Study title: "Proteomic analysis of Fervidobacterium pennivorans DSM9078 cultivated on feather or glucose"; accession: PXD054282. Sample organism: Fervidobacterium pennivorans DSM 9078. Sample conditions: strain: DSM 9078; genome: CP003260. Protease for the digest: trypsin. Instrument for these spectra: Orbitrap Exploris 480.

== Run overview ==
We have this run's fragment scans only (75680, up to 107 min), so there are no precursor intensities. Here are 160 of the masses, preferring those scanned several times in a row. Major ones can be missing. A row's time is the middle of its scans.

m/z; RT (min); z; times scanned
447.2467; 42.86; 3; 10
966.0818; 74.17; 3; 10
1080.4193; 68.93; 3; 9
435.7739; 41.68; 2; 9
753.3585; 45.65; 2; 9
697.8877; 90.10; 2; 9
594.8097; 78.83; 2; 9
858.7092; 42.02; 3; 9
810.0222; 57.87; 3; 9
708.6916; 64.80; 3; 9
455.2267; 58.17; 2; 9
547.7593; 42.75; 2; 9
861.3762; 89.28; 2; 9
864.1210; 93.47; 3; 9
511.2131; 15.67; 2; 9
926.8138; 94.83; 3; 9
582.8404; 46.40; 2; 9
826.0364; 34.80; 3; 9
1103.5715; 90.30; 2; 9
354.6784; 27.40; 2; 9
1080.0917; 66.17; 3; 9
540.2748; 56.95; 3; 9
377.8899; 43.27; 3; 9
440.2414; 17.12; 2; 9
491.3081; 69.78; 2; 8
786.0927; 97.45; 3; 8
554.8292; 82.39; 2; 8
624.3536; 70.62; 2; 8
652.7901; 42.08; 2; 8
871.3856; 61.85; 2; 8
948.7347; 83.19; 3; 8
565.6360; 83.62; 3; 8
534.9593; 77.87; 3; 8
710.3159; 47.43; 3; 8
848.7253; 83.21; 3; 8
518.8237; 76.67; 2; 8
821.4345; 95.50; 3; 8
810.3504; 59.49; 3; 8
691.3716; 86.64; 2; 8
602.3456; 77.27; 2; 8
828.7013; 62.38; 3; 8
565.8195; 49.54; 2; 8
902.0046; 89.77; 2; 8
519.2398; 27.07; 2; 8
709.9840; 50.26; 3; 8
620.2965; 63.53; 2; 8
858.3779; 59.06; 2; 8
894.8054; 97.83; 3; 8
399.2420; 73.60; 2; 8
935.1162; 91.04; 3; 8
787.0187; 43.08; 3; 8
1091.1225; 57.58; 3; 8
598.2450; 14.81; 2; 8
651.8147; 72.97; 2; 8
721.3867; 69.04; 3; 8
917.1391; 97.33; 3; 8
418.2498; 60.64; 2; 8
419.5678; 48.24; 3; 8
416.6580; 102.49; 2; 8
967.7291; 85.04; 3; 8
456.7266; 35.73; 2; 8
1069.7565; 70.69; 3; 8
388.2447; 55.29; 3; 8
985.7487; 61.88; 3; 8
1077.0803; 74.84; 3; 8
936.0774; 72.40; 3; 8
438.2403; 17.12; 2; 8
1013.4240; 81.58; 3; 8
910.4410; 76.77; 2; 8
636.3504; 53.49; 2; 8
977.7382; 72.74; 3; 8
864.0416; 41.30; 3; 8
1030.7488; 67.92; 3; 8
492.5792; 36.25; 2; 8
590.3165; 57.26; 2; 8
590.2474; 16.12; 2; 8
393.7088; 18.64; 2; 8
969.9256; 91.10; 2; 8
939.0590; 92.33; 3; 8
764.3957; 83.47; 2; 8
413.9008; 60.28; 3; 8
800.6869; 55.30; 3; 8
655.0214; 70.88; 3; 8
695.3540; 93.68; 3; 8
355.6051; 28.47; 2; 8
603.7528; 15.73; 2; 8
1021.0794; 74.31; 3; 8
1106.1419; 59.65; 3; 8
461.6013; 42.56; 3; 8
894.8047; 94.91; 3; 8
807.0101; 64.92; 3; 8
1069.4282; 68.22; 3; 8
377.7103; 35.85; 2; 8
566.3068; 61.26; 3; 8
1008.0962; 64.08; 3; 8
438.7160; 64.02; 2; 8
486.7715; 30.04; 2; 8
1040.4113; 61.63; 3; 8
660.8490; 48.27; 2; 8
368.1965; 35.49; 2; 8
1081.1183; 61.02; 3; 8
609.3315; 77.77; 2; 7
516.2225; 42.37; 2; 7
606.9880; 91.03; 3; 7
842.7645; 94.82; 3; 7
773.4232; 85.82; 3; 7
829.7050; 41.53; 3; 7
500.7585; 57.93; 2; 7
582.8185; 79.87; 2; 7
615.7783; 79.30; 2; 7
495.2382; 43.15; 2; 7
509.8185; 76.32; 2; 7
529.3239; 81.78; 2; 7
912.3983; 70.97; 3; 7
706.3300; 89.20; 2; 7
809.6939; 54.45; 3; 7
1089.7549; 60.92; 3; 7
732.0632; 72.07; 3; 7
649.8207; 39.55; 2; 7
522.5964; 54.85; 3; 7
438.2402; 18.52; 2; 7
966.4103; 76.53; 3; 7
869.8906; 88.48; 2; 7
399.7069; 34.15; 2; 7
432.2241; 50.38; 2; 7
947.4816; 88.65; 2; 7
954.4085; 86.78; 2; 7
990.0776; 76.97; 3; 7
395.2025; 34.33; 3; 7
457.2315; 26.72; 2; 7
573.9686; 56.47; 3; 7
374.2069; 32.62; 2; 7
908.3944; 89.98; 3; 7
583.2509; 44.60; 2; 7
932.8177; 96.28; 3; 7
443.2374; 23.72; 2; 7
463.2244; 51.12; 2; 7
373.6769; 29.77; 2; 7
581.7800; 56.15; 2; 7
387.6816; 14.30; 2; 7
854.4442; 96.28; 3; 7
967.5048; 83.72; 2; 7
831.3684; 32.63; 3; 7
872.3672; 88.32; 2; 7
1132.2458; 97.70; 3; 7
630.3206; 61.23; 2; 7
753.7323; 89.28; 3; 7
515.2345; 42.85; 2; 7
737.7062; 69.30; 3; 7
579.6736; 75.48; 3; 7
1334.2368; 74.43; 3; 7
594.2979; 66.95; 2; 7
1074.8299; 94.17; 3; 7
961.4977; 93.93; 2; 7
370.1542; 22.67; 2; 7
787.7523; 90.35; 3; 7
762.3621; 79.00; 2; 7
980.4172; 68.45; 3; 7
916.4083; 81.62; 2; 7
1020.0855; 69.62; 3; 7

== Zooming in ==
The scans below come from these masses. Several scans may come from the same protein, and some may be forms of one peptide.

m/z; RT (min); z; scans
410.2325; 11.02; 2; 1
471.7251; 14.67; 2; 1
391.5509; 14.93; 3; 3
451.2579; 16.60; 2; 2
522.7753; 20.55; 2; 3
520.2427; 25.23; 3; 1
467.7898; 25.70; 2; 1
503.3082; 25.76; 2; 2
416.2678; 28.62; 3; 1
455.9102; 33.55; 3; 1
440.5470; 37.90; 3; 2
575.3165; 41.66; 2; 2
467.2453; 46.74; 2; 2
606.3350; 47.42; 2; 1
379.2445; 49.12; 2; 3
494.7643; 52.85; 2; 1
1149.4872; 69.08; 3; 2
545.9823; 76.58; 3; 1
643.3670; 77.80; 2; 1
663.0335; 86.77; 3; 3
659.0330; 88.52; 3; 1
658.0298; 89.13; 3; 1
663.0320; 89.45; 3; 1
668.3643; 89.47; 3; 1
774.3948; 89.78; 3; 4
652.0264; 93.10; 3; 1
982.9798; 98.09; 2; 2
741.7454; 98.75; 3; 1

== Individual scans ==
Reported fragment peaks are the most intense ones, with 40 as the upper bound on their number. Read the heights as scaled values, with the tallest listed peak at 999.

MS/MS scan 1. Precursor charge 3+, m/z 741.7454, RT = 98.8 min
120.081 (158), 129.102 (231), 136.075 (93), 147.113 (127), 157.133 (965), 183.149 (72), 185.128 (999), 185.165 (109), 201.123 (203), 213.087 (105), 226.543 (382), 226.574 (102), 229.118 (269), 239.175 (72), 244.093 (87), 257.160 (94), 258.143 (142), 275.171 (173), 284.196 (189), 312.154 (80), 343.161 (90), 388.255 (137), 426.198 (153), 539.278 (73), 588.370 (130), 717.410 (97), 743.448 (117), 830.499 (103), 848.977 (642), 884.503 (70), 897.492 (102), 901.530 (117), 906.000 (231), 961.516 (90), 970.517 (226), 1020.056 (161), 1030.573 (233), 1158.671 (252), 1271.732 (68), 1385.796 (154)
Ranking:
#1 ALVENPDVNIKEALESLLQK (99%)
Fragment ions: 147.11 (y1) | 275.17 (y2) | 388.26 (y3) | 588.37 (y5) | 717.41 (y6) | 830.50 (y7) | 901.53 (y8) | 1030.57 (y9) | 1158.67 (y10) | 1385.80 (y12) | 848.98 (y15(2+)) | 906.00 (y16(2+)) | 970.52 (y17(2+)) | 1020.06 (y18(2+)) | 185.13 (b2) | 284.20 (b3) | 129.10 (y1-H2O) | 257.16 (y2-H2O) | 258.14 (y2-NH3) | 884.50 (y8-NH3) | 897.49 (y16-NH3(2+)) | 961.52 (y17-H2O(2+)) | 157.13 (a2) | 201.12 (int(SL)) | 213.09 (int(PD)) | 229.12 (int(VE)) | 244.09 (int(EN)) | 312.15 (int(PDV)) | 343.16 (int(VEN)) | 426.20 (int(NPDV)) | 539.28 (int(PDVNI))

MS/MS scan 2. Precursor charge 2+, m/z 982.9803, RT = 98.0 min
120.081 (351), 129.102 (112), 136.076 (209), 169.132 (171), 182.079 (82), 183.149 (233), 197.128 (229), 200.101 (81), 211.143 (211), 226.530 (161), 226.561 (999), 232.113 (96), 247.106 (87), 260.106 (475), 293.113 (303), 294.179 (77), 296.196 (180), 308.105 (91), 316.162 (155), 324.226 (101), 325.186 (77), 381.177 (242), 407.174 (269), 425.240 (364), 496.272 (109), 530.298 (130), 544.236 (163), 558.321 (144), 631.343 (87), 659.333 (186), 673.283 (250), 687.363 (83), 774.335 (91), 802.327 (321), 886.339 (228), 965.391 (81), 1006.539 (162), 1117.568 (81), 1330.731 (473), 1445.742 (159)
Ranking:
#1 YAPVVEPILPPGEYEEY (80%)
Fragment ions: 182.08 (y1) | 886.34 (y7) | 530.30 (b5) | 659.33 (b6) | 293.11 (y2-H2O) | 965.39 (y8-H2O) | 631.34 (a6) | 136.08 (imm. Y)

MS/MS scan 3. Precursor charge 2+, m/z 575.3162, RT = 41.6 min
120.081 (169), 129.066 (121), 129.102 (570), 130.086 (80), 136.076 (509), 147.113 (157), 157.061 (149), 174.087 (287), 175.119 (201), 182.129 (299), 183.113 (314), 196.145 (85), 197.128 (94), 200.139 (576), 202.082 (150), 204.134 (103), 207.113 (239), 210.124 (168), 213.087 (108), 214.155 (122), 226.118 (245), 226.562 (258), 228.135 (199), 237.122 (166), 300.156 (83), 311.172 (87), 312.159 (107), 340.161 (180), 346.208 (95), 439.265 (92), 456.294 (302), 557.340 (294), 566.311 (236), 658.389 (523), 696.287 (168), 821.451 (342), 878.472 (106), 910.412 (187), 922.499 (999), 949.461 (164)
Ranking:
#1 QVTYTTPLAR (99%)
Fragment ions: 175.12 (y1) | 456.29 (y4) | 557.34 (y5) | 658.39 (y6) | 821.45 (y7) | 922.50 (y8) | 228.14 (b2) | 439.27 (y4-NH3) | 210.12 (b2-H2O) | 311.17 (b3-H2O) | 312.16 (b3-NH3) | 200.14 (a2) | 566.31 (parent-H2O(2+)) | 300.16 (int(TTP)) | 136.08 (imm. Y)

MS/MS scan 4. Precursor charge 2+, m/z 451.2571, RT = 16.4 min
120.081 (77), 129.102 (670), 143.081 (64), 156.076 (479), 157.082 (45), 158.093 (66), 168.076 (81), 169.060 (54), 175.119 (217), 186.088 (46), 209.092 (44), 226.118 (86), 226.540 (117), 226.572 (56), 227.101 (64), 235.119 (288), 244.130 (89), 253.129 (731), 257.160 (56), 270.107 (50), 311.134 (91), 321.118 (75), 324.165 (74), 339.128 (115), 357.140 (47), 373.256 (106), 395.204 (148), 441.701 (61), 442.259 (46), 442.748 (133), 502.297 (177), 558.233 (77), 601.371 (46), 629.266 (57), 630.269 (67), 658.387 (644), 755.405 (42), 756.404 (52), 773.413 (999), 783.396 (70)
Ranking:
#1 KDGVEVVR (99%)
Fragment ions: 175.12 (y1) | 373.26 (y3) | 502.30 (y4) | 601.37 (y5) | 658.39 (y6) | 773.41 (y7) | 244.13 (b2) | 158.09 (y1-NH3) | 257.16 (y2-NH3) | 755.41 (y7-H2O) | 226.12 (b2-H2O) | 227.10 (b2-NH3) | 442.75 (parent-NH3(2+))

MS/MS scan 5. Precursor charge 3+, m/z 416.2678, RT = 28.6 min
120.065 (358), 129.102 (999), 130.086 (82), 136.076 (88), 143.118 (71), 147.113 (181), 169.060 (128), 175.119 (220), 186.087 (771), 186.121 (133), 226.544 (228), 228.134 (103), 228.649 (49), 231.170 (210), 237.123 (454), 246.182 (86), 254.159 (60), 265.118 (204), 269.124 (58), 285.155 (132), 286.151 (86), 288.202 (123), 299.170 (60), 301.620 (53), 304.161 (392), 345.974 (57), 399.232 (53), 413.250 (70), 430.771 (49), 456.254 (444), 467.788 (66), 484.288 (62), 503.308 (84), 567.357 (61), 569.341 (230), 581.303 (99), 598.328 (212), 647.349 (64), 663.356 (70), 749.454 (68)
Ranking:
#1 LKAGKYNIIVK (90%)
Fragment ions: 147.11 (y1) | 246.18 (y2) | 749.45 (y6) | 467.79 (y8(2+)) | 503.31 (y9(2+)) | 567.36 (y10(2+)) | 129.10 (y1-H2O) | 130.09 (y1-NH3) | 430.77 (y7-NH3(2+)) | 136.08 (imm. Y)

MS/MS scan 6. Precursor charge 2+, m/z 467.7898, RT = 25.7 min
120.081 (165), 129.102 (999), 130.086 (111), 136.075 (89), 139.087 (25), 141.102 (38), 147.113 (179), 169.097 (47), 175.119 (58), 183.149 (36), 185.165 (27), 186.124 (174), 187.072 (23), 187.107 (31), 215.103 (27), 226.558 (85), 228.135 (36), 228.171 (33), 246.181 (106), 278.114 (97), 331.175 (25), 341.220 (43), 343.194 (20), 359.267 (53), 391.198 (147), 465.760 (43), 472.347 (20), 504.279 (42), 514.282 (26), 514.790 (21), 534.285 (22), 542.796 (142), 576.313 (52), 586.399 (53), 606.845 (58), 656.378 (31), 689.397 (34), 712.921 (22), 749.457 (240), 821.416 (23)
Compared with scan 5, the neutral mass is about 312.22 Da lighter. Shared peaks include scan 5's y1, y2 and y6.
Ranking:
#1 GKYNIIVK (99%)
Fragment ions: 147.11 (y1) | 246.18 (y2) | 359.27 (y3) | 472.35 (y4) | 586.40 (y5) | 749.46 (y6) | 186.12 (b2) | 576.31 (b5) | 689.40 (b6) | 129.10 (y1-H2O) | 130.09 (y1-NH3) | 228.17 (y2-H2O) | 169.10 (b2-NH3) | 331.18 (b3-H2O) | 341.22 (int(NII)) | 391.20 (int(YNI)) | 504.28 (int(YNII)) | 136.08 (imm. Y)

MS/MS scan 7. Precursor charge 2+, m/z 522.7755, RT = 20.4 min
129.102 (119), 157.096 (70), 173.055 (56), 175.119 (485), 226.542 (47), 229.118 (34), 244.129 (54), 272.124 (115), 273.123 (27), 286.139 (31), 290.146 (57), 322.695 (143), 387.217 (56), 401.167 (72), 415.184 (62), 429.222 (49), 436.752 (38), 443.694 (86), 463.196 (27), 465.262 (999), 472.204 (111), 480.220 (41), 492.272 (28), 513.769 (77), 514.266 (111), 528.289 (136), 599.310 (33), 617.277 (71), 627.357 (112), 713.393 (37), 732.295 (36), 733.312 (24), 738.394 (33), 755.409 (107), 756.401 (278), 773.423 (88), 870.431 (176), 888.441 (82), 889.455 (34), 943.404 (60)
Ranking:
#1 DGVEVVRDR (99%)
Fragment ions: 175.12 (y1) | 290.15 (y2) | 322.70 (y5(2+)) | 773.42 (y6) | 387.22 (y6(2+)) | 436.75 (y7(2+)) | 465.26 (y8(2+)) | 173.06 (b2) | 272.12 (b3) | 401.17 (b4) | 599.31 (b6) | 755.41 (b7) | 870.43 (b8) | 273.12 (y2-NH3) | 429.22 (y3-NH3) | 528.29 (y4-NH3) | 627.36 (y5-NH3) | 756.40 (y6-NH3) | 244.13 (a3) | 513.77 (parent-H2O(2+)) | 514.27 (parent-NH3(2+)) | 129.10 (int(GV-CO)) | 157.10 (int(GV)) | 229.12 (int(VE)) | 286.14 (int(GVE))

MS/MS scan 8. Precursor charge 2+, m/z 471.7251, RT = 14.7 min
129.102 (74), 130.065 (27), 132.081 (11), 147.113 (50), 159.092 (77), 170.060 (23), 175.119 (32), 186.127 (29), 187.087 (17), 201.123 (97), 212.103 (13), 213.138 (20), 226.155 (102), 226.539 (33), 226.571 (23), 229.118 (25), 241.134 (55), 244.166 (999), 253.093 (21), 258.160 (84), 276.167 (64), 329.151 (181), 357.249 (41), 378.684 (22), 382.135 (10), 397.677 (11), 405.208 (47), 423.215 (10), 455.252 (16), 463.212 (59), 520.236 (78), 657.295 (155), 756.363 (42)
Ranking:
#1 WVHDETR (99%)
Fragment ions: 175.12 (y1) | 276.17 (y2) | 405.21 (y3) | 520.24 (y4) | 657.30 (y5) | 329.15 (y5(2+)) | 756.36 (y6) | 378.68 (y6(2+)) | 423.22 (b3) | 258.16 (a2) | 463.21 (parent-NH3(2+)) | 382.14 (int(HDE)) | 159.09 (imm. W)

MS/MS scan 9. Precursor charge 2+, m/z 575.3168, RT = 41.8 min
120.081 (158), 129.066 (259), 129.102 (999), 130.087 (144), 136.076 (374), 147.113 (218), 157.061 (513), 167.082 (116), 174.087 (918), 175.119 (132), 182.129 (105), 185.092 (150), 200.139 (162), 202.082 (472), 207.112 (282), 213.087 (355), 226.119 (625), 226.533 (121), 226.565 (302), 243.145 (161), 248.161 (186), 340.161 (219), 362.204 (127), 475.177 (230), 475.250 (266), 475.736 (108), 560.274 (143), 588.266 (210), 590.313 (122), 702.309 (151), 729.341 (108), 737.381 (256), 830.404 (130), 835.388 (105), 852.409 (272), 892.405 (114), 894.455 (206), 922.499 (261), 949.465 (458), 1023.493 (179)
Ranking:
#1 QVTYTTPLAR (40%)
Fragment ions: 175.12 (y1) | 922.50 (y8) | 200.14 (a2) | 136.08 (imm. Y)

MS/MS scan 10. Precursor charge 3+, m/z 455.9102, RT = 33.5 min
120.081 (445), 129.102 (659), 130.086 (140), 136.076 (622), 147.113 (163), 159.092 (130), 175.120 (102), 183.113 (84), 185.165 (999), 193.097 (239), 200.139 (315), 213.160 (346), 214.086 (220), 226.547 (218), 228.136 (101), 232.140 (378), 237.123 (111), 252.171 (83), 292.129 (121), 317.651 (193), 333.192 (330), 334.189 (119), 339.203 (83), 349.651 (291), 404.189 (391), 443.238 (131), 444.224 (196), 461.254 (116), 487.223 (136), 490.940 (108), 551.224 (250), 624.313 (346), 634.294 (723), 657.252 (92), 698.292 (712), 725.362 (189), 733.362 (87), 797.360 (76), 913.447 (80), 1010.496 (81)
Ranking:
#1 NLKPSTTYQWK (99%)
Fragment ions: 147.11 (y1) | 333.19 (y2) | 461.25 (y3) | 624.31 (y4) | 725.36 (y5) | 913.45 (y7) | 1010.50 (y8) | 228.14 (b2) | 129.10 (y1-H2O) | 130.09 (y1-NH3) | 443.24 (y3-H2O) | 444.22 (y3-NH3) | 339.20 (b3-NH3) | 200.14 (a2) | 136.08 (imm. Y) | 159.09 (imm. W)
Probable co-eluting peptide: LVFM[Oxidation]GDGR, charge 2, m/z 455.73; its peaks: 175.12 (y1) | 213.16 (b2) | 232.14 (y2) | 404.19 (y4) | 551.22 (y5) | 698.29 (y6) | 797.36 (y7)

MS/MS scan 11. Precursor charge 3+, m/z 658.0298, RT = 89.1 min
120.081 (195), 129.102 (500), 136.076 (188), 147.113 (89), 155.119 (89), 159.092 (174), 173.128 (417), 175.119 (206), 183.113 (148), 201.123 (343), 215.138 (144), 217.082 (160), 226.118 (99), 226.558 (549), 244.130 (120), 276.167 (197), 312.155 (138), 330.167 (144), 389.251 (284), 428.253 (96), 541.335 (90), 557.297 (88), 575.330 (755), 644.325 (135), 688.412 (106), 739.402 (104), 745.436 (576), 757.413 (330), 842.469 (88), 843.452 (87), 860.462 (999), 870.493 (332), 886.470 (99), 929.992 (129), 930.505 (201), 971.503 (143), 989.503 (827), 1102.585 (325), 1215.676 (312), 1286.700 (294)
Ranking:
#1 LSELDKALLEN[Deamidated]GIWITR (99%)
Fragment ions: 175.12 (y1) | 276.17 (y2) | 389.25 (y3) | 575.33 (y4) | 688.41 (y5) | 745.44 (y6) | 860.46 (y7) | 989.50 (y8) | 1102.59 (y9) | 1215.68 (y10) | 1286.70 (y11) | 929.99 (y16(2+)) | 201.12 (b2) | 330.17 (b3) | 757.41 (b7) | 870.49 (b8) | 971.50 (y8-H2O) | 183.11 (b2-H2O) | 312.16 (b3-H2O) | 739.40 (b7-H2O) | 173.13 (a2) | 215.14 (int(IT)) | 217.08 (int(SE)) | 244.13 (int(DK)) | 428.25 (int(LDKA)) | 159.09 (imm. W)

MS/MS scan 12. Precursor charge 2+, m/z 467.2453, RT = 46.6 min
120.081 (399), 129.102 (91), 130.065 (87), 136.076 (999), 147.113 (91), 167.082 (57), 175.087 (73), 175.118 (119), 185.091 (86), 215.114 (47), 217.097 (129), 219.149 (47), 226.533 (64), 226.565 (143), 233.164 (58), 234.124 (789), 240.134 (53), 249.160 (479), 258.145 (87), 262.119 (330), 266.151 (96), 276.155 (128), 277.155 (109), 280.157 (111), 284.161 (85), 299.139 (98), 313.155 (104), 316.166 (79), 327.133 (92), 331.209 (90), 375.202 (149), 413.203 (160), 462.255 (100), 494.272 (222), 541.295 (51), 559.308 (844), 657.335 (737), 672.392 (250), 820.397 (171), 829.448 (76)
Ranking:
#1 LYYYVGR (99%)
Fragment ions: 175.12 (y1) | 331.21 (y3) | 494.27 (y4) | 657.34 (y5) | 820.40 (y6) | 277.16 (b2) | 215.11 (y2-NH3) | 249.16 (a2) | 136.08 (imm. Y)

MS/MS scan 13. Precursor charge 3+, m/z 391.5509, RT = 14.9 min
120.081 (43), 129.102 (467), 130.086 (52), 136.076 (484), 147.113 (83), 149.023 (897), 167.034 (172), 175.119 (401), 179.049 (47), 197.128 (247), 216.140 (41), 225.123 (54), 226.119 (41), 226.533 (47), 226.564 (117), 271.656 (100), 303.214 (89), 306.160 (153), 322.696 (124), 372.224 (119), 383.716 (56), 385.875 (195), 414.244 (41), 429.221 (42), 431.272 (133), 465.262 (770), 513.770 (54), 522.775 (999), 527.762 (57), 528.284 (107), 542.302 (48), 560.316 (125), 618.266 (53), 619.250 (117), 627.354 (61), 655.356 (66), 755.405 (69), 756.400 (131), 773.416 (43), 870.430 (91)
Compared with scan 7, the neutral mass is about 128.09 Da heavier. Shared peaks include that scan's y1, y5(2+) and y8(2+).
Ranking:
#1 KDGVEVVRDR (99%)
Fragment ions: 175.12 (y1) | 322.70 (y5(2+)) | 465.26 (y8(2+)) | 522.78 (y9(2+)) | 429.22 (y3-NH3) | 528.28 (y4-NH3) | 627.35 (y5-NH3) | 756.40 (y6-NH3) | 513.77 (y9-H2O(2+)) | 226.12 (b2-H2O) | 385.88 (parent-NH3(3+))

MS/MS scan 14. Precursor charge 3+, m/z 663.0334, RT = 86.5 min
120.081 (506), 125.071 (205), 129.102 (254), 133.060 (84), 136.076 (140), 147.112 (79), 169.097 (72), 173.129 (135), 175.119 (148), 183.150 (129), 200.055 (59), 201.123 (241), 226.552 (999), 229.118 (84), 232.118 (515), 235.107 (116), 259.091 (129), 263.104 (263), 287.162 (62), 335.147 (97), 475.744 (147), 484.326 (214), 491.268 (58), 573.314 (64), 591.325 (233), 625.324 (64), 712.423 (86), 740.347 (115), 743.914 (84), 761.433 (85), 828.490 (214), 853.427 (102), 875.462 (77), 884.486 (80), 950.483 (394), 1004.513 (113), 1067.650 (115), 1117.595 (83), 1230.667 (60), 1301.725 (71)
Relative to scan 11, the neutral mass is about 15.01 Da heavier. Shared peaks include that scan's b2 and y1. Moved by the same mass: scan 11's y7 to 875.46, y8 to 1004.51, y9 to 1117.60, y10 to 1230.67, y11 to 1301.73.
Ranking:
#1 LSELDKALLENGIW[Oxidation]ITR (70%)
Fragment ions: 175.12 (y1) | 591.33 (y4) | 761.43 (y6) | 875.46 (y7) | 1004.51 (y8) | 1117.60 (y9) | 1230.67 (y10) | 1301.73 (y11) | 201.12 (b2) | 573.31 (y4-H2O) | 287.16 (y4-H2O(2+)) | 173.13 (a2)

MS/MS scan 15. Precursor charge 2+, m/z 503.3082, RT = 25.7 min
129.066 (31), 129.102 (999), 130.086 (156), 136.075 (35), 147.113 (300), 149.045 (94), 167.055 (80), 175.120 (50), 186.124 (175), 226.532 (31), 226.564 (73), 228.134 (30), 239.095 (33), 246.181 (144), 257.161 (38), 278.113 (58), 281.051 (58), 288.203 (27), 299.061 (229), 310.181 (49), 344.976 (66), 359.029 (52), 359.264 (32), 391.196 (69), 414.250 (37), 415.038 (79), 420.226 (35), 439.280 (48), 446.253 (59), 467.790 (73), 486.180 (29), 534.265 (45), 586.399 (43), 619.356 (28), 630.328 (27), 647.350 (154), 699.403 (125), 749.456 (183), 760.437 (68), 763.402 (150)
Compared with scan 6, the neutral mass is about 71.04 Da heavier. The peaks in common include that scan's y1, y2, y3 and y6. Shifted by that mass: scan 6's b2 to 257.16 (b3 here), b5 to 647.35 (b6 here), b6 to 760.44 (b7 here).
Ranking:
#1 AGKYNIIVK (99%)
Fragment ions: 147.11 (y1) | 246.18 (y2) | 359.26 (y3) | 749.46 (y6) | 439.28 (y7(2+)) | 467.79 (y8(2+)) | 129.07 (b2) | 257.16 (b3) | 420.23 (b4) | 534.27 (b5) | 647.35 (b6) | 760.44 (b7) | 129.10 (y1-H2O) | 130.09 (y1-NH3) | 630.33 (b6-NH3) | 619.36 (a6) | 391.20 (int(YNI)) | 136.08 (imm. Y)

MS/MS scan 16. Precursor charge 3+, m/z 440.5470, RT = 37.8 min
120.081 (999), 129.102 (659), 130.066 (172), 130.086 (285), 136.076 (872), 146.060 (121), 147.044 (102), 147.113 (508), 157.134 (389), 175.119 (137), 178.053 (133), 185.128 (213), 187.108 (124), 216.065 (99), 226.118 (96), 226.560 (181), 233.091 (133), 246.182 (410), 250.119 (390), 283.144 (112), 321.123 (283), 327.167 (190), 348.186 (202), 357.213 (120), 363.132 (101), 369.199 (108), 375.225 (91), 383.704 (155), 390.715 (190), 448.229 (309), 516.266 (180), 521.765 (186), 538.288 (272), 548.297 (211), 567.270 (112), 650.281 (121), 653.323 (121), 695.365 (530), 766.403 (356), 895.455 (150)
Ranking:
#1 NYFDNKYEVK (99%)
Fragment ions: 147.11 (y1) | 246.18 (y2) | 375.23 (y3) | 538.29 (y4) | 390.72 (y6(2+)) | 895.46 (y7) | 448.23 (y7(2+)) | 521.77 (y8(2+)) | 129.10 (y1-H2O) | 130.09 (y1-NH3) | 357.21 (y3-H2O) | 250.12 (a2) | 120.08 (imm. F) | 136.08 (imm. Y)

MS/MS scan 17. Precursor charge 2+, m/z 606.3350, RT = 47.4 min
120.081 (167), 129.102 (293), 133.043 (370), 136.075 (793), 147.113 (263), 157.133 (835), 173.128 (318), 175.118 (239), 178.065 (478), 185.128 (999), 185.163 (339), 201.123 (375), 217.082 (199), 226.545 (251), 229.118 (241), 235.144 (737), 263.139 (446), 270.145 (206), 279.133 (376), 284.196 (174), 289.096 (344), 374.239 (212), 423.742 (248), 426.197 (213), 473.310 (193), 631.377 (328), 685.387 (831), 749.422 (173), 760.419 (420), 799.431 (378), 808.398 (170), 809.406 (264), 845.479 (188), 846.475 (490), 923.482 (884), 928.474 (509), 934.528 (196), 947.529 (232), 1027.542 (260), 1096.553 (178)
Against scan 1, the neutral mass is about 1011.56 Da lighter. Recurring here: scan 1's b2, b3 and y1. Moved by the same mass: that scan's y12 to 374.24 (y3 here).
Ranking:
#1 ALVENPDVNIK (99%)
Fragment ions: 147.11 (y1) | 374.24 (y3) | 473.31 (y4) | 685.39 (y6) | 799.43 (y7) | 928.47 (y8) | 1027.54 (y9) | 185.13 (b2) | 284.20 (b3) | 129.10 (y1-H2O) | 157.13 (a2) | 426.20 (int(NPDV))

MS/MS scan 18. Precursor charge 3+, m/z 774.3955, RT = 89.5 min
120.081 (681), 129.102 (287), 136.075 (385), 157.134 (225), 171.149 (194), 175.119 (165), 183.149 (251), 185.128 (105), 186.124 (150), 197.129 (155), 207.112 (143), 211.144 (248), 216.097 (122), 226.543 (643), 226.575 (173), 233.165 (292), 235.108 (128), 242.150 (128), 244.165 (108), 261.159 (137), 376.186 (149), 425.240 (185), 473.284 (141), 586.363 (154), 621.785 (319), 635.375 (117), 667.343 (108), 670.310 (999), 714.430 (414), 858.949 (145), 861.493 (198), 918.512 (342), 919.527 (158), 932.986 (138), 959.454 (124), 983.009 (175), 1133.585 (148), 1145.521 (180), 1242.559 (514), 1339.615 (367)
Ranking:
#1 YAPVVEPILPPGEYEEYSLR (90%)
Fragment ions: 175.12 (y1) | 667.34 (y5) | 959.45 (y7) | 1145.52 (y9) | 1242.56 (y10) | 621.79 (y10(2+)) | 1339.62 (y11) | 670.31 (y11(2+)) | 235.11 (b2) | 207.11 (a2) | 425.24 (int(PVVE)) | 635.38 (int(PVVEPI)) | 136.08 (imm. Y)
Probable co-eluting peptide: FLDVGKPIYGVNTGFGALANIR, charge 3, m/z 774.76; its peaks: 261.16 (b2) | 376.19 (b3) | 473.28 (y4) | 714.43 (y7) | 861.49 (y8) | 918.51 (y9)

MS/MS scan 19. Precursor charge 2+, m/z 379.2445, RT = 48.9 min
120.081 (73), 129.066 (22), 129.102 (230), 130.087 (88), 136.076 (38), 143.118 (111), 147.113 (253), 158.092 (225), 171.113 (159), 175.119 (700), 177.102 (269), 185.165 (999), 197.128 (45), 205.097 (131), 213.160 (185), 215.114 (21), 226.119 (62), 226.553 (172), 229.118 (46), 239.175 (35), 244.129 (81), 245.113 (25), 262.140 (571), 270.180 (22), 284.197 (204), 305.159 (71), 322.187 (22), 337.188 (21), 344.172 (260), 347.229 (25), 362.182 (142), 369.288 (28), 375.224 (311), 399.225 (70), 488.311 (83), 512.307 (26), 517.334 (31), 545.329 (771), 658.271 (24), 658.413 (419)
Ranking:
#1 VLGLIDK (99%)
Fragment ions: 147.11 (y1) | 262.14 (y2) | 375.22 (y3) | 488.31 (y4) | 545.33 (y5) | 658.41 (y6) | 213.16 (b2) | 270.18 (b3) | 129.10 (y1-H2O) | 130.09 (y1-NH3) | 244.13 (y2-H2O) | 245.11 (y2-NH3) | 185.17 (a2) | 143.12 (int(LG-CO)) | 171.11 (int(LG)) | 229.12 (int(ID)) | 284.20 (int(LGL)) | 399.23 (int(GLID))

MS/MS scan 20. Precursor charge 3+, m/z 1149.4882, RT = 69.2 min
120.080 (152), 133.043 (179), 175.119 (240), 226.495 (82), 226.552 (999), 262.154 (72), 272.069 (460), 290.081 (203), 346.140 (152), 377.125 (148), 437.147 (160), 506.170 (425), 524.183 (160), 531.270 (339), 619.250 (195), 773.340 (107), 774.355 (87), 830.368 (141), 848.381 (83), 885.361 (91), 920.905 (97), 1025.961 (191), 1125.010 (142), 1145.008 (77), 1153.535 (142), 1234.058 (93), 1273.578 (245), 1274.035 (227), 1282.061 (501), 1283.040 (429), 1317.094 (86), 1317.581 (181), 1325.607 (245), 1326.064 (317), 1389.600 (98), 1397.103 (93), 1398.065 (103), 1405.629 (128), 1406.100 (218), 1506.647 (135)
Ranking: not identified

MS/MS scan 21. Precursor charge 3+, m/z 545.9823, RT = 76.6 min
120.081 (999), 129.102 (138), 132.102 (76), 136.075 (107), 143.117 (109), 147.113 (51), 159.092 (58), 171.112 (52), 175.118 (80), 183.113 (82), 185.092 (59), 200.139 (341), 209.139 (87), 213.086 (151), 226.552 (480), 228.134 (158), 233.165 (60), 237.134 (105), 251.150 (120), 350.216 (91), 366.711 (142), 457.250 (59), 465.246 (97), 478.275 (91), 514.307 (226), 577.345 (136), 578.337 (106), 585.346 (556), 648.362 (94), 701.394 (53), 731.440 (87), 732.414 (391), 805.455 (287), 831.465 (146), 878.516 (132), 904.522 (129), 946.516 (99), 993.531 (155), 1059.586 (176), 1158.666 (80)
Ranking:
#1 NLLHVLDVFANRPK (99%)
Fragment ions: 147.11 (y1) | 514.31 (y4) | 585.35 (y5) | 732.41 (y6) | 366.71 (y6(2+)) | 946.52 (y8) | 1059.59 (y9) | 1158.67 (y10) | 648.36 (y11(2+)) | 228.13 (b2) | 478.28 (b4) | 577.35 (b5) | 805.46 (b7) | 904.52 (b8) | 129.10 (y1-H2O) | 465.25 (y8-NH3(2+)) | 200.14 (a2) | 209.14 (int(HV-CO)) | 237.13 (int(HV)) | 251.15 (int(LH)) | 350.22 (int(LHV)) | 120.08 (imm. F)

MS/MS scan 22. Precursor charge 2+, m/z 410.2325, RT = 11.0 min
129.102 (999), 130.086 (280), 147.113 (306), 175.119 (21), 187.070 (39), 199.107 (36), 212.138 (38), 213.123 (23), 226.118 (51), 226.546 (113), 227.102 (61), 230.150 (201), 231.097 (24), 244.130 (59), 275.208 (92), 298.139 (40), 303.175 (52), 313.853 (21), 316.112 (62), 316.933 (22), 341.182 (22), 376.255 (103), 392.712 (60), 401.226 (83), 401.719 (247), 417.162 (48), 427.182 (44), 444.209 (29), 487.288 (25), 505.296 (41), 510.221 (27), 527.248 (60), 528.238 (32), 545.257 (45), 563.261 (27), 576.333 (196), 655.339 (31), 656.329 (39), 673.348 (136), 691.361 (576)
Ranking:
#1 KDAETKK (99%)
Fragment ions: 147.11 (y1) | 275.21 (y2) | 376.26 (y3) | 505.30 (y4) | 576.33 (y5) | 691.36 (y6) | 244.13 (b2) | 444.21 (b4) | 545.26 (b5) | 673.35 (b6) | 129.10 (y1-H2O) | 130.09 (y1-NH3) | 487.29 (y4-H2O) | 226.12 (b2-H2O) | 227.10 (b2-NH3) | 298.14 (b3-NH3) | 427.18 (b4-NH3) | 527.25 (b5-H2O) | 655.34 (b6-H2O) | 656.33 (b6-NH3) | 401.23 (parent-H2O(2+)) | 401.72 (parent-NH3(2+)) | 187.07 (int(DA)) | 212.14 (int(TK-H2O)) | 230.15 (int(TK)) | 231.10 (int(ET)) | 316.11 (int(DAE)) | 417.16 (int(DAET))

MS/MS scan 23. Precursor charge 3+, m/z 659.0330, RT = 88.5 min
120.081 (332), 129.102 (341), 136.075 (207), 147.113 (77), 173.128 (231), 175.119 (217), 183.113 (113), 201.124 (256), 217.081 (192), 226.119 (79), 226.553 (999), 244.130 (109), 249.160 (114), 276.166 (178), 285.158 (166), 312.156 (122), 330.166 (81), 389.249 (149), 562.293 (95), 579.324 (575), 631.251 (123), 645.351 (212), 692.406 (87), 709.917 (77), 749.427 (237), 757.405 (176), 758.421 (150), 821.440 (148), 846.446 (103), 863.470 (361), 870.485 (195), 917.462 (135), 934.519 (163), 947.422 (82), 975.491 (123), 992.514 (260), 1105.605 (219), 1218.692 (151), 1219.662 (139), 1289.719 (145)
Compared with scan 11, the neutral mass is about 3.01 Da heavier. The peaks in common include that scan's b2, b3, b7, b8, y1, y2 and y3. Moved by the same mass: that scan's y7 to 863.47, y8 to 992.51, y9 to 1105.61, y10 to 1218.69, y11 to 1289.72.
Ranking:
#1 LSELDKALLENGIW[Trp->Kynurenin]ITR (90%)
Fragment ions: 175.12 (y1) | 276.17 (y2) | 389.25 (y3) | 579.32 (y4) | 692.41 (y5) | 749.43 (y6) | 863.47 (y7) | 992.51 (y8) | 1105.61 (y9) | 1218.69 (y10) | 1289.72 (y11) | 645.35 (y11(2+)) | 201.12 (b2) | 330.17 (b3) | 757.41 (b7) | 870.49 (b8) | 562.29 (y4-NH3) | 846.45 (y7-NH3) | 975.49 (y8-NH3) | 758.42 (y13-NH3(2+)) | 183.11 (b2-H2O) | 312.16 (b3-H2O) | 173.13 (a2) | 217.08 (int(SE)) | 244.13 (int(DK)) | 285.16 (int(NGI))

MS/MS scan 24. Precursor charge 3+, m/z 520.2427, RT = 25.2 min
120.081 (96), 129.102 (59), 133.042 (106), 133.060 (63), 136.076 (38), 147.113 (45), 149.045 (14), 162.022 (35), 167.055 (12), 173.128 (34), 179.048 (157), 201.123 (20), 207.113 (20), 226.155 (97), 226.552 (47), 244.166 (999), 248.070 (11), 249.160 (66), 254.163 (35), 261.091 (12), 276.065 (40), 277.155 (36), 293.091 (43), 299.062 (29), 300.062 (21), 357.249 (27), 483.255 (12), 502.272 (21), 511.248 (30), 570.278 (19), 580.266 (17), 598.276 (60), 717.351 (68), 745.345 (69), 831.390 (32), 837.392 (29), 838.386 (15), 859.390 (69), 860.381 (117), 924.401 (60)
Ranking: unidentified

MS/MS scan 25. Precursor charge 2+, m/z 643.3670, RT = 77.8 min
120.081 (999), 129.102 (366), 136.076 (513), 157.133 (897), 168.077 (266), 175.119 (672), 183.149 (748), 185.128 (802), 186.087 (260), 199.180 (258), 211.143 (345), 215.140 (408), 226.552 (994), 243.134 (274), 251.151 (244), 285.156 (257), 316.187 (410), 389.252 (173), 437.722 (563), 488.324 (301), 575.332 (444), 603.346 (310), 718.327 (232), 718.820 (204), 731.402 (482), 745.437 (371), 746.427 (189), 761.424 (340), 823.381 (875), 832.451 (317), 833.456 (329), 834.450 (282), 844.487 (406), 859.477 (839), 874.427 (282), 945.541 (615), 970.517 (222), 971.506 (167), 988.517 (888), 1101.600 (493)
Against scan 11, the neutral mass is about 686.35 Da lighter. Shared peaks include scan 11's y1, y3, y4 and y6.
Ranking:
#1 ALLENGIWITR (99%)
Fragment ions: 175.12 (y1) | 389.25 (y3) | 575.33 (y4) | 745.44 (y6) | 859.48 (y7) | 988.52 (y8) | 1101.60 (y9) | 185.13 (b2) | 970.52 (y8-H2O) | 971.51 (y8-NH3) | 157.13 (a2) | 285.16 (int(NGI))

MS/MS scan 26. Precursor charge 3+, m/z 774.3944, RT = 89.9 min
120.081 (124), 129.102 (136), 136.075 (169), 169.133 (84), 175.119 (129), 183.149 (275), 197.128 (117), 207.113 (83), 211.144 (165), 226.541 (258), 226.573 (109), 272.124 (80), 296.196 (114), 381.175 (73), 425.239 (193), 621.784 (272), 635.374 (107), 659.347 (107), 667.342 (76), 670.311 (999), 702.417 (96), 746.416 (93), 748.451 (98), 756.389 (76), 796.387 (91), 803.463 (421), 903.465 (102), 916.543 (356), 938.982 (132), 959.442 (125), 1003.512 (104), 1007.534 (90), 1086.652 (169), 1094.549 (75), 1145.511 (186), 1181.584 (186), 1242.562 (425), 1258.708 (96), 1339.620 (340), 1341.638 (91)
The same precursor as scan 18 and at about the same time. The peaks in common include that scan's y1, y5, y7, y9, y10, y10(2+), y11 and y11(2+).
Ranking:
#1 YAPVVEPILPPGEYEEYSLR (90%)
Fragment ions: 175.12 (y1) | 667.34 (y5) | 796.39 (y6) | 959.44 (y7) | 1145.51 (y9) | 1242.56 (y10) | 621.78 (y10(2+)) | 1339.62 (y11) | 670.31 (y11(2+)) | 659.35 (b6) | 756.39 (b7) | 207.11 (a2) | 169.13 (int(PV-CO)) | 183.15 (int(PI-CO)) | 197.13 (int(PV)) | 211.14 (int(PI)) | 296.20 (int(PVV)) | 381.18 (int(PPGE)) | 425.24 (int(PVVE)) | 635.37 (int(PVVEPI)) | 136.08 (imm. Y)
Probable co-eluting peptide: STTGDGLITALETIR, charge 2, m/z 774.42; its peaks: 702.42 (y6) | 803.46 (y7) | 916.54 (y8) | 1086.65 (y10) | 1258.71 (y12)

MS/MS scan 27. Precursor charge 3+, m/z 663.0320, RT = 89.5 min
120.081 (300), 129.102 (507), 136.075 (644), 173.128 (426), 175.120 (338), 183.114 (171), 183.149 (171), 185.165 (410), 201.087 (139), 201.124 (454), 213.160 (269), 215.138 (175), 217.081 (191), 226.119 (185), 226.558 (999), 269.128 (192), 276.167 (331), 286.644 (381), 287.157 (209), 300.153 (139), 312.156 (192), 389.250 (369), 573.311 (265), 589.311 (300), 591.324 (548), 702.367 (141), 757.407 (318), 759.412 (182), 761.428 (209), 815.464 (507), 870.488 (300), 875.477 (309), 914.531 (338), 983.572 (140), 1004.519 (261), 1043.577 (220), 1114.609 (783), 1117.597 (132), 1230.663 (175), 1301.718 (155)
Against scan 23, this peptide measures about 12.00 Da heavier. The peaks in common include scan 23's b2, b7, b8, y1, y2 and y3. Shifted by that mass: that scan's y4 to 591.32, y6 to 761.43, y7 to 875.48, y8 to 1004.52, y9 to 1117.60.
Ranking:
#1 LSELDKALLENGIW[Oxidation]ITR (90%)
Fragment ions: 175.12 (y1) | 276.17 (y2) | 389.25 (y3) | 591.32 (y4) | 761.43 (y6) | 875.48 (y7) | 1004.52 (y8) | 1117.60 (y9) | 1230.66 (y10) | 1301.72 (y11) | 201.12 (b2) | 757.41 (b7) | 870.49 (b8) | 983.57 (b9) | 573.31 (y4-H2O) | 287.16 (y4-H2O(2+)) | 183.11 (b2-H2O) | 312.16 (b3-H2O) | 173.13 (a2) | 215.14 (int(IT)) | 217.08 (int(SE))

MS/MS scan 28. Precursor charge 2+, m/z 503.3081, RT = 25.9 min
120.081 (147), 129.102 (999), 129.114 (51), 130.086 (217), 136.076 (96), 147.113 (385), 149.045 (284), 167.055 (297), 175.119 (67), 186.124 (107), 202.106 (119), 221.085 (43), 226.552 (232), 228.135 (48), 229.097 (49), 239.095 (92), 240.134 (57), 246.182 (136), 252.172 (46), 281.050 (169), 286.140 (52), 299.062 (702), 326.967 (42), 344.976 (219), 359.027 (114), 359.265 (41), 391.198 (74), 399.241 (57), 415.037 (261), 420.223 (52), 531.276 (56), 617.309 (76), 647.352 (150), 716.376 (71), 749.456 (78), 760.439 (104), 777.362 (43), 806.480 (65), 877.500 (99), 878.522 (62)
Same precursor as scan 15 and at about the same time. Recurring here: scan 15's b4, b6, b7, y1, y2, y3 and y6.
Ranking:
#1 AGKYNIIVK (99%)
Fragment ions: 147.11 (y1) | 246.18 (y2) | 359.27 (y3) | 749.46 (y6) | 420.22 (b4) | 647.35 (b6) | 760.44 (b7) | 129.10 (y1-H2O) | 130.09 (y1-NH3) | 240.13 (b3-NH3) | 391.20 (int(YNI)) | 136.08 (imm. Y)

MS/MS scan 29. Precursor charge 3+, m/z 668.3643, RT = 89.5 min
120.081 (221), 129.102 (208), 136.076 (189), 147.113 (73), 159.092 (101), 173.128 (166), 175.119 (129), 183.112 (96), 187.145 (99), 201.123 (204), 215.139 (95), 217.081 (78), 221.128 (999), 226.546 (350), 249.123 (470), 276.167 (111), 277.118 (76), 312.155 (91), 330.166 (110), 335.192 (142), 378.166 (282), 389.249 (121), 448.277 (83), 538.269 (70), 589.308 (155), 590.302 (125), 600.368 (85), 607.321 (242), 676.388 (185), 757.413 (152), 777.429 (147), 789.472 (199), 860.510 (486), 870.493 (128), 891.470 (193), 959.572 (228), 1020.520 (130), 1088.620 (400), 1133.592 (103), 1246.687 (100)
Compared with scan 27, this peptide measures about 16.00 Da heavier. The peaks in common include scan 27's b2, b7, b8, y1, y2 and y3. Moved by the same mass: scan 27's y4 to 607.32, y6 to 777.43, y7 to 891.47, y8 to 1020.52, y9 to 1133.59.
Ranking:
#1 LSELDKALLENGIW[Dioxidation]ITR (90%)
Fragment ions: 175.12 (y1) | 276.17 (y2) | 389.25 (y3) | 607.32 (y4) | 777.43 (y6) | 891.47 (y7) | 1020.52 (y8) | 1133.59 (y9) | 1246.69 (y10) | 201.12 (b2) | 330.17 (b3) | 757.41 (b7) | 870.49 (b8) | 589.31 (y4-H2O) | 590.30 (y4-NH3) | 183.11 (b2-H2O) | 312.16 (b3-H2O) | 173.13 (a2) | 159.09 (imm. W)

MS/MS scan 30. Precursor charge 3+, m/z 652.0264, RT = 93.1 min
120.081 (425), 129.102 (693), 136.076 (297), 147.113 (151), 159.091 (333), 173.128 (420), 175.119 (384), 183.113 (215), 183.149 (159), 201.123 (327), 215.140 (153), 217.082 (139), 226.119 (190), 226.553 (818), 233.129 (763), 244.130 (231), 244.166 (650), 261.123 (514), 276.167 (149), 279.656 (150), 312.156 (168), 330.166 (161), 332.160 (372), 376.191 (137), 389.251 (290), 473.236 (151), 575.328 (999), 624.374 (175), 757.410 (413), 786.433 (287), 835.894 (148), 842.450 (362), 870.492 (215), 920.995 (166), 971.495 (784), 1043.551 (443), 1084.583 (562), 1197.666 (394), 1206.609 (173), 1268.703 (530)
Against scan 11, this peptide measures about 18.01 Da lighter. Recurring here: scan 11's b2, b3, b7, b8, y1, y2, y3 and y4. Moved by the same mass: scan 11's y7 to 842.45, y8 to 971.50, y9 to 1084.58, y10 to 1197.67, y11 to 1268.70.
Ranking:
#1 LSELDKALLEN[Ammonia-loss]GIWITR (70%)
Fragment ions: 175.12 (y1) | 276.17 (y2) | 389.25 (y3) | 575.33 (y4) | 842.45 (y7) | 971.50 (y8) | 1084.58 (y9) | 1197.67 (y10) | 1268.70 (y11) | 921.00 (y16(2+)) | 201.12 (b2) | 330.17 (b3) | 757.41 (b7) | 870.49 (b8) | 279.66 (y4-NH3(2+)) | 183.11 (b2-H2O) | 312.16 (b3-H2O) | 173.13 (a2) | 215.14 (int(IT)) | 217.08 (int(SE)) | 244.13 (int(DK)) | 159.09 (imm. W)

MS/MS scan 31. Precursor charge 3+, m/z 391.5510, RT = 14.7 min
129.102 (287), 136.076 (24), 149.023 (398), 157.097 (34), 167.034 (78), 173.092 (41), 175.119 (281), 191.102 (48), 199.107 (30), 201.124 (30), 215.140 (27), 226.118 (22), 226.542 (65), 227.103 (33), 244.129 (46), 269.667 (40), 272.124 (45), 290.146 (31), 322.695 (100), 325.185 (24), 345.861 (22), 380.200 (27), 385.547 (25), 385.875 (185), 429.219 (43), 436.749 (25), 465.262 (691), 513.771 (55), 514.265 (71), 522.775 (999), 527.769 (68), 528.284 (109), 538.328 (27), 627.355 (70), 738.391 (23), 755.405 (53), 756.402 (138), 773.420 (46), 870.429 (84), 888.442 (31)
Same precursor as scan 13 and at about the same time. Recurring here: that scan's y1, y5(2+), y8(2+) and y9(2+).
Ranking:
#1 KDGVEVVRDR (99%)
Fragment ions: 175.12 (y1) | 290.15 (y2) | 322.70 (y5(2+)) | 773.42 (y6) | 436.75 (y7(2+)) | 465.26 (y8(2+)) | 522.78 (y9(2+)) | 244.13 (b2) | 429.22 (y3-NH3) | 528.28 (y4-NH3) | 627.36 (y5-NH3) | 756.40 (y6-NH3) | 513.77 (y9-H2O(2+)) | 514.27 (y9-NH3(2+)) | 226.12 (b2-H2O) | 227.10 (b2-NH3) | 385.55 (parent-H2O(3+)) | 385.88 (parent-NH3(3+)) | 129.10 (int(GV-CO)) | 157.10 (int(GV)) | 272.12 (int(DGV))

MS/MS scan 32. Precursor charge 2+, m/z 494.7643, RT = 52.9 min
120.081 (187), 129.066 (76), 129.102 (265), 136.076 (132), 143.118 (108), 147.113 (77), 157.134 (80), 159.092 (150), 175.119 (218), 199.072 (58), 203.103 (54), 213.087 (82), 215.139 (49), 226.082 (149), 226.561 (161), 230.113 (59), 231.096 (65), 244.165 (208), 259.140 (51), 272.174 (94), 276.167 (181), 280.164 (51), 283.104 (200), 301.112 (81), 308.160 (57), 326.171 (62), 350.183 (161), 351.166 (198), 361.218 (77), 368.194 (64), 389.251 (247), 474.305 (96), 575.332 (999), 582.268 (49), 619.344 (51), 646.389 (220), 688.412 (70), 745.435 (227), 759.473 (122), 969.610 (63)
Against scan 25, the neutral mass is about 297.21 Da lighter. Recurring here: scan 25's y1, y3, y4 and y6.
Ranking:
#1 ENGIWITR (99%)
Fragment ions: 175.12 (y1) | 276.17 (y2) | 389.25 (y3) | 575.33 (y4) | 688.41 (y5) | 745.44 (y6) | 301.11 (b3) | 259.14 (y2-NH3) | 226.08 (b2-H2O) | 283.10 (b3-H2O) | 582.27 (b5-H2O) | 215.14 (int(IT)) | 159.09 (imm. W)

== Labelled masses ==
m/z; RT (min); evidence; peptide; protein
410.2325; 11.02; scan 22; KDAETKK; CRISPR system single-strand-specific deoxyribonuclease Cas10/Csm1 (subtype III-A) (H9UDM8)
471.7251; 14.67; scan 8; WVHDETR; CRISPR system single-strand-specific deoxyribonuclease Cas10/Csm1 (subtype III-A) (H9UDM8)
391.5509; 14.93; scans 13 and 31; KDGVEVVRDR; Fibronectin type-III domain-containing protein (H9UEF3)
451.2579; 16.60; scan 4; KDGVEVVR; Fibronectin type-III domain-containing protein (H9UEF3)
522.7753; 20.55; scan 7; DGVEVVRDR; Fibronectin type-III domain-containing protein (H9UEF3)
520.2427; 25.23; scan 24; not assigned; -
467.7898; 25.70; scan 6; GKYNIIVK; Fibronectin type-III domain-containing protein (H9UEF3)
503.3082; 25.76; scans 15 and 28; AGKYNIIVK; Fibronectin type-III domain-containing protein (H9UEF3)
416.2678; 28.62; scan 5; LKAGKYNIIVK; Fibronectin type-III domain-containing protein (H9UEF3)
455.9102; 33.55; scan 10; NLKPSTTYQWK; Fibronectin type-III domain-containing protein (H9UEF3)
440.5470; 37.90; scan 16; NYFDNKYEVK; Fibronectin type-III domain-containing protein (H9UEF3)
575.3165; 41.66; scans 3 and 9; QVTYTTPLAR; Fibronectin type-III domain-containing protein (H9UEF3)
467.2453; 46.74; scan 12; LYYYVGR; CRISPR system single-strand-specific deoxyribonuclease Cas10/Csm1 (subtype III-A) (H9UDM8)
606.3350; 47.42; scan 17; ALVENPDVNIK; Fibronectin type-III domain-containing protein (H9UEF3)
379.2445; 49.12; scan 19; VLGLIDK; Fibronectin type-III domain-containing protein (H9UEF3)
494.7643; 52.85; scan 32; ENGIWITR; Fibronectin type-III domain-containing protein (H9UEF3)
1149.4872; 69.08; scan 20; not assigned; -
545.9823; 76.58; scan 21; NLLHVLDVFANRPK; CRISPR system single-strand-specific deoxyribonuclease Cas10/Csm1 (subtype III-A) (H9UDM8)
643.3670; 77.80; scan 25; ALLENGIWITR; Fibronectin type-III domain-containing protein (H9UEF3)
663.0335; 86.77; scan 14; LSELDKALLENGIW[Oxidation]ITR (uncertain); Fibronectin type-III domain-containing protein (H9UEF3), if the peptide is right
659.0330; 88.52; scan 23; LSELDKALLENGIW[Trp->Kynurenin]ITR; Fibronectin type-III domain-containing protein (H9UEF3)
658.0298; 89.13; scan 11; LSELDKALLEN[Deamidated]GIWITR; Fibronectin type-III domain-containing protein (H9UEF3)
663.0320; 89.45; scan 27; LSELDKALLENGIW[Oxidation]ITR; Fibronectin type-III domain-containing protein (H9UEF3)
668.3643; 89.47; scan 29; LSELDKALLENGIW[Dioxidation]ITR; Fibronectin type-III domain-containing protein (H9UEF3)
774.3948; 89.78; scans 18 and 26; YAPVVEPILPPGEYEEYSLR; Fibronectin type-III domain-containing protein (H9UEF3)
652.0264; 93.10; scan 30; LSELDKALLEN[Ammonia-loss]GIWITR (uncertain); Fibronectin type-III domain-containing protein (H9UEF3), if the peptide is right
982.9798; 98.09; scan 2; YAPVVEPILPPGEYEEY (uncertain); Fibronectin type-III domain-containing protein (H9UEF3), if the peptide is right
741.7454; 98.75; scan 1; ALVENPDVNIKEALESLLQK; Fibronectin type-III domain-containing protein (H9UEF3)

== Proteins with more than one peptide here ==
- Scans 1, 3, 4, 5, 6, 7, 10, 11, 13, 15, 16, 17, 18, 19, 23, 25, 26, 27, 28, 29, 31 and 32: 16 peptides of Fibronectin type-III domain-containing protein (Ferpe_1845, H9UEF3). These scans cover residues 22-31, 38-94, 127-144, 155-164 and 243-263 of its 1131 residues. Scans 2, 9, 14 and 30 may belong here too.
- Scans 8, 12, 21 and 22: 4 peptides of CRISPR system single-strand-specific deoxyribonuclease Cas10/Csm1 (subtype III-A) (Ferpe_1554, H9UDM8). These scans cover residues 739-752, 760-766, 771-777 and 803-809 of its 826 residues.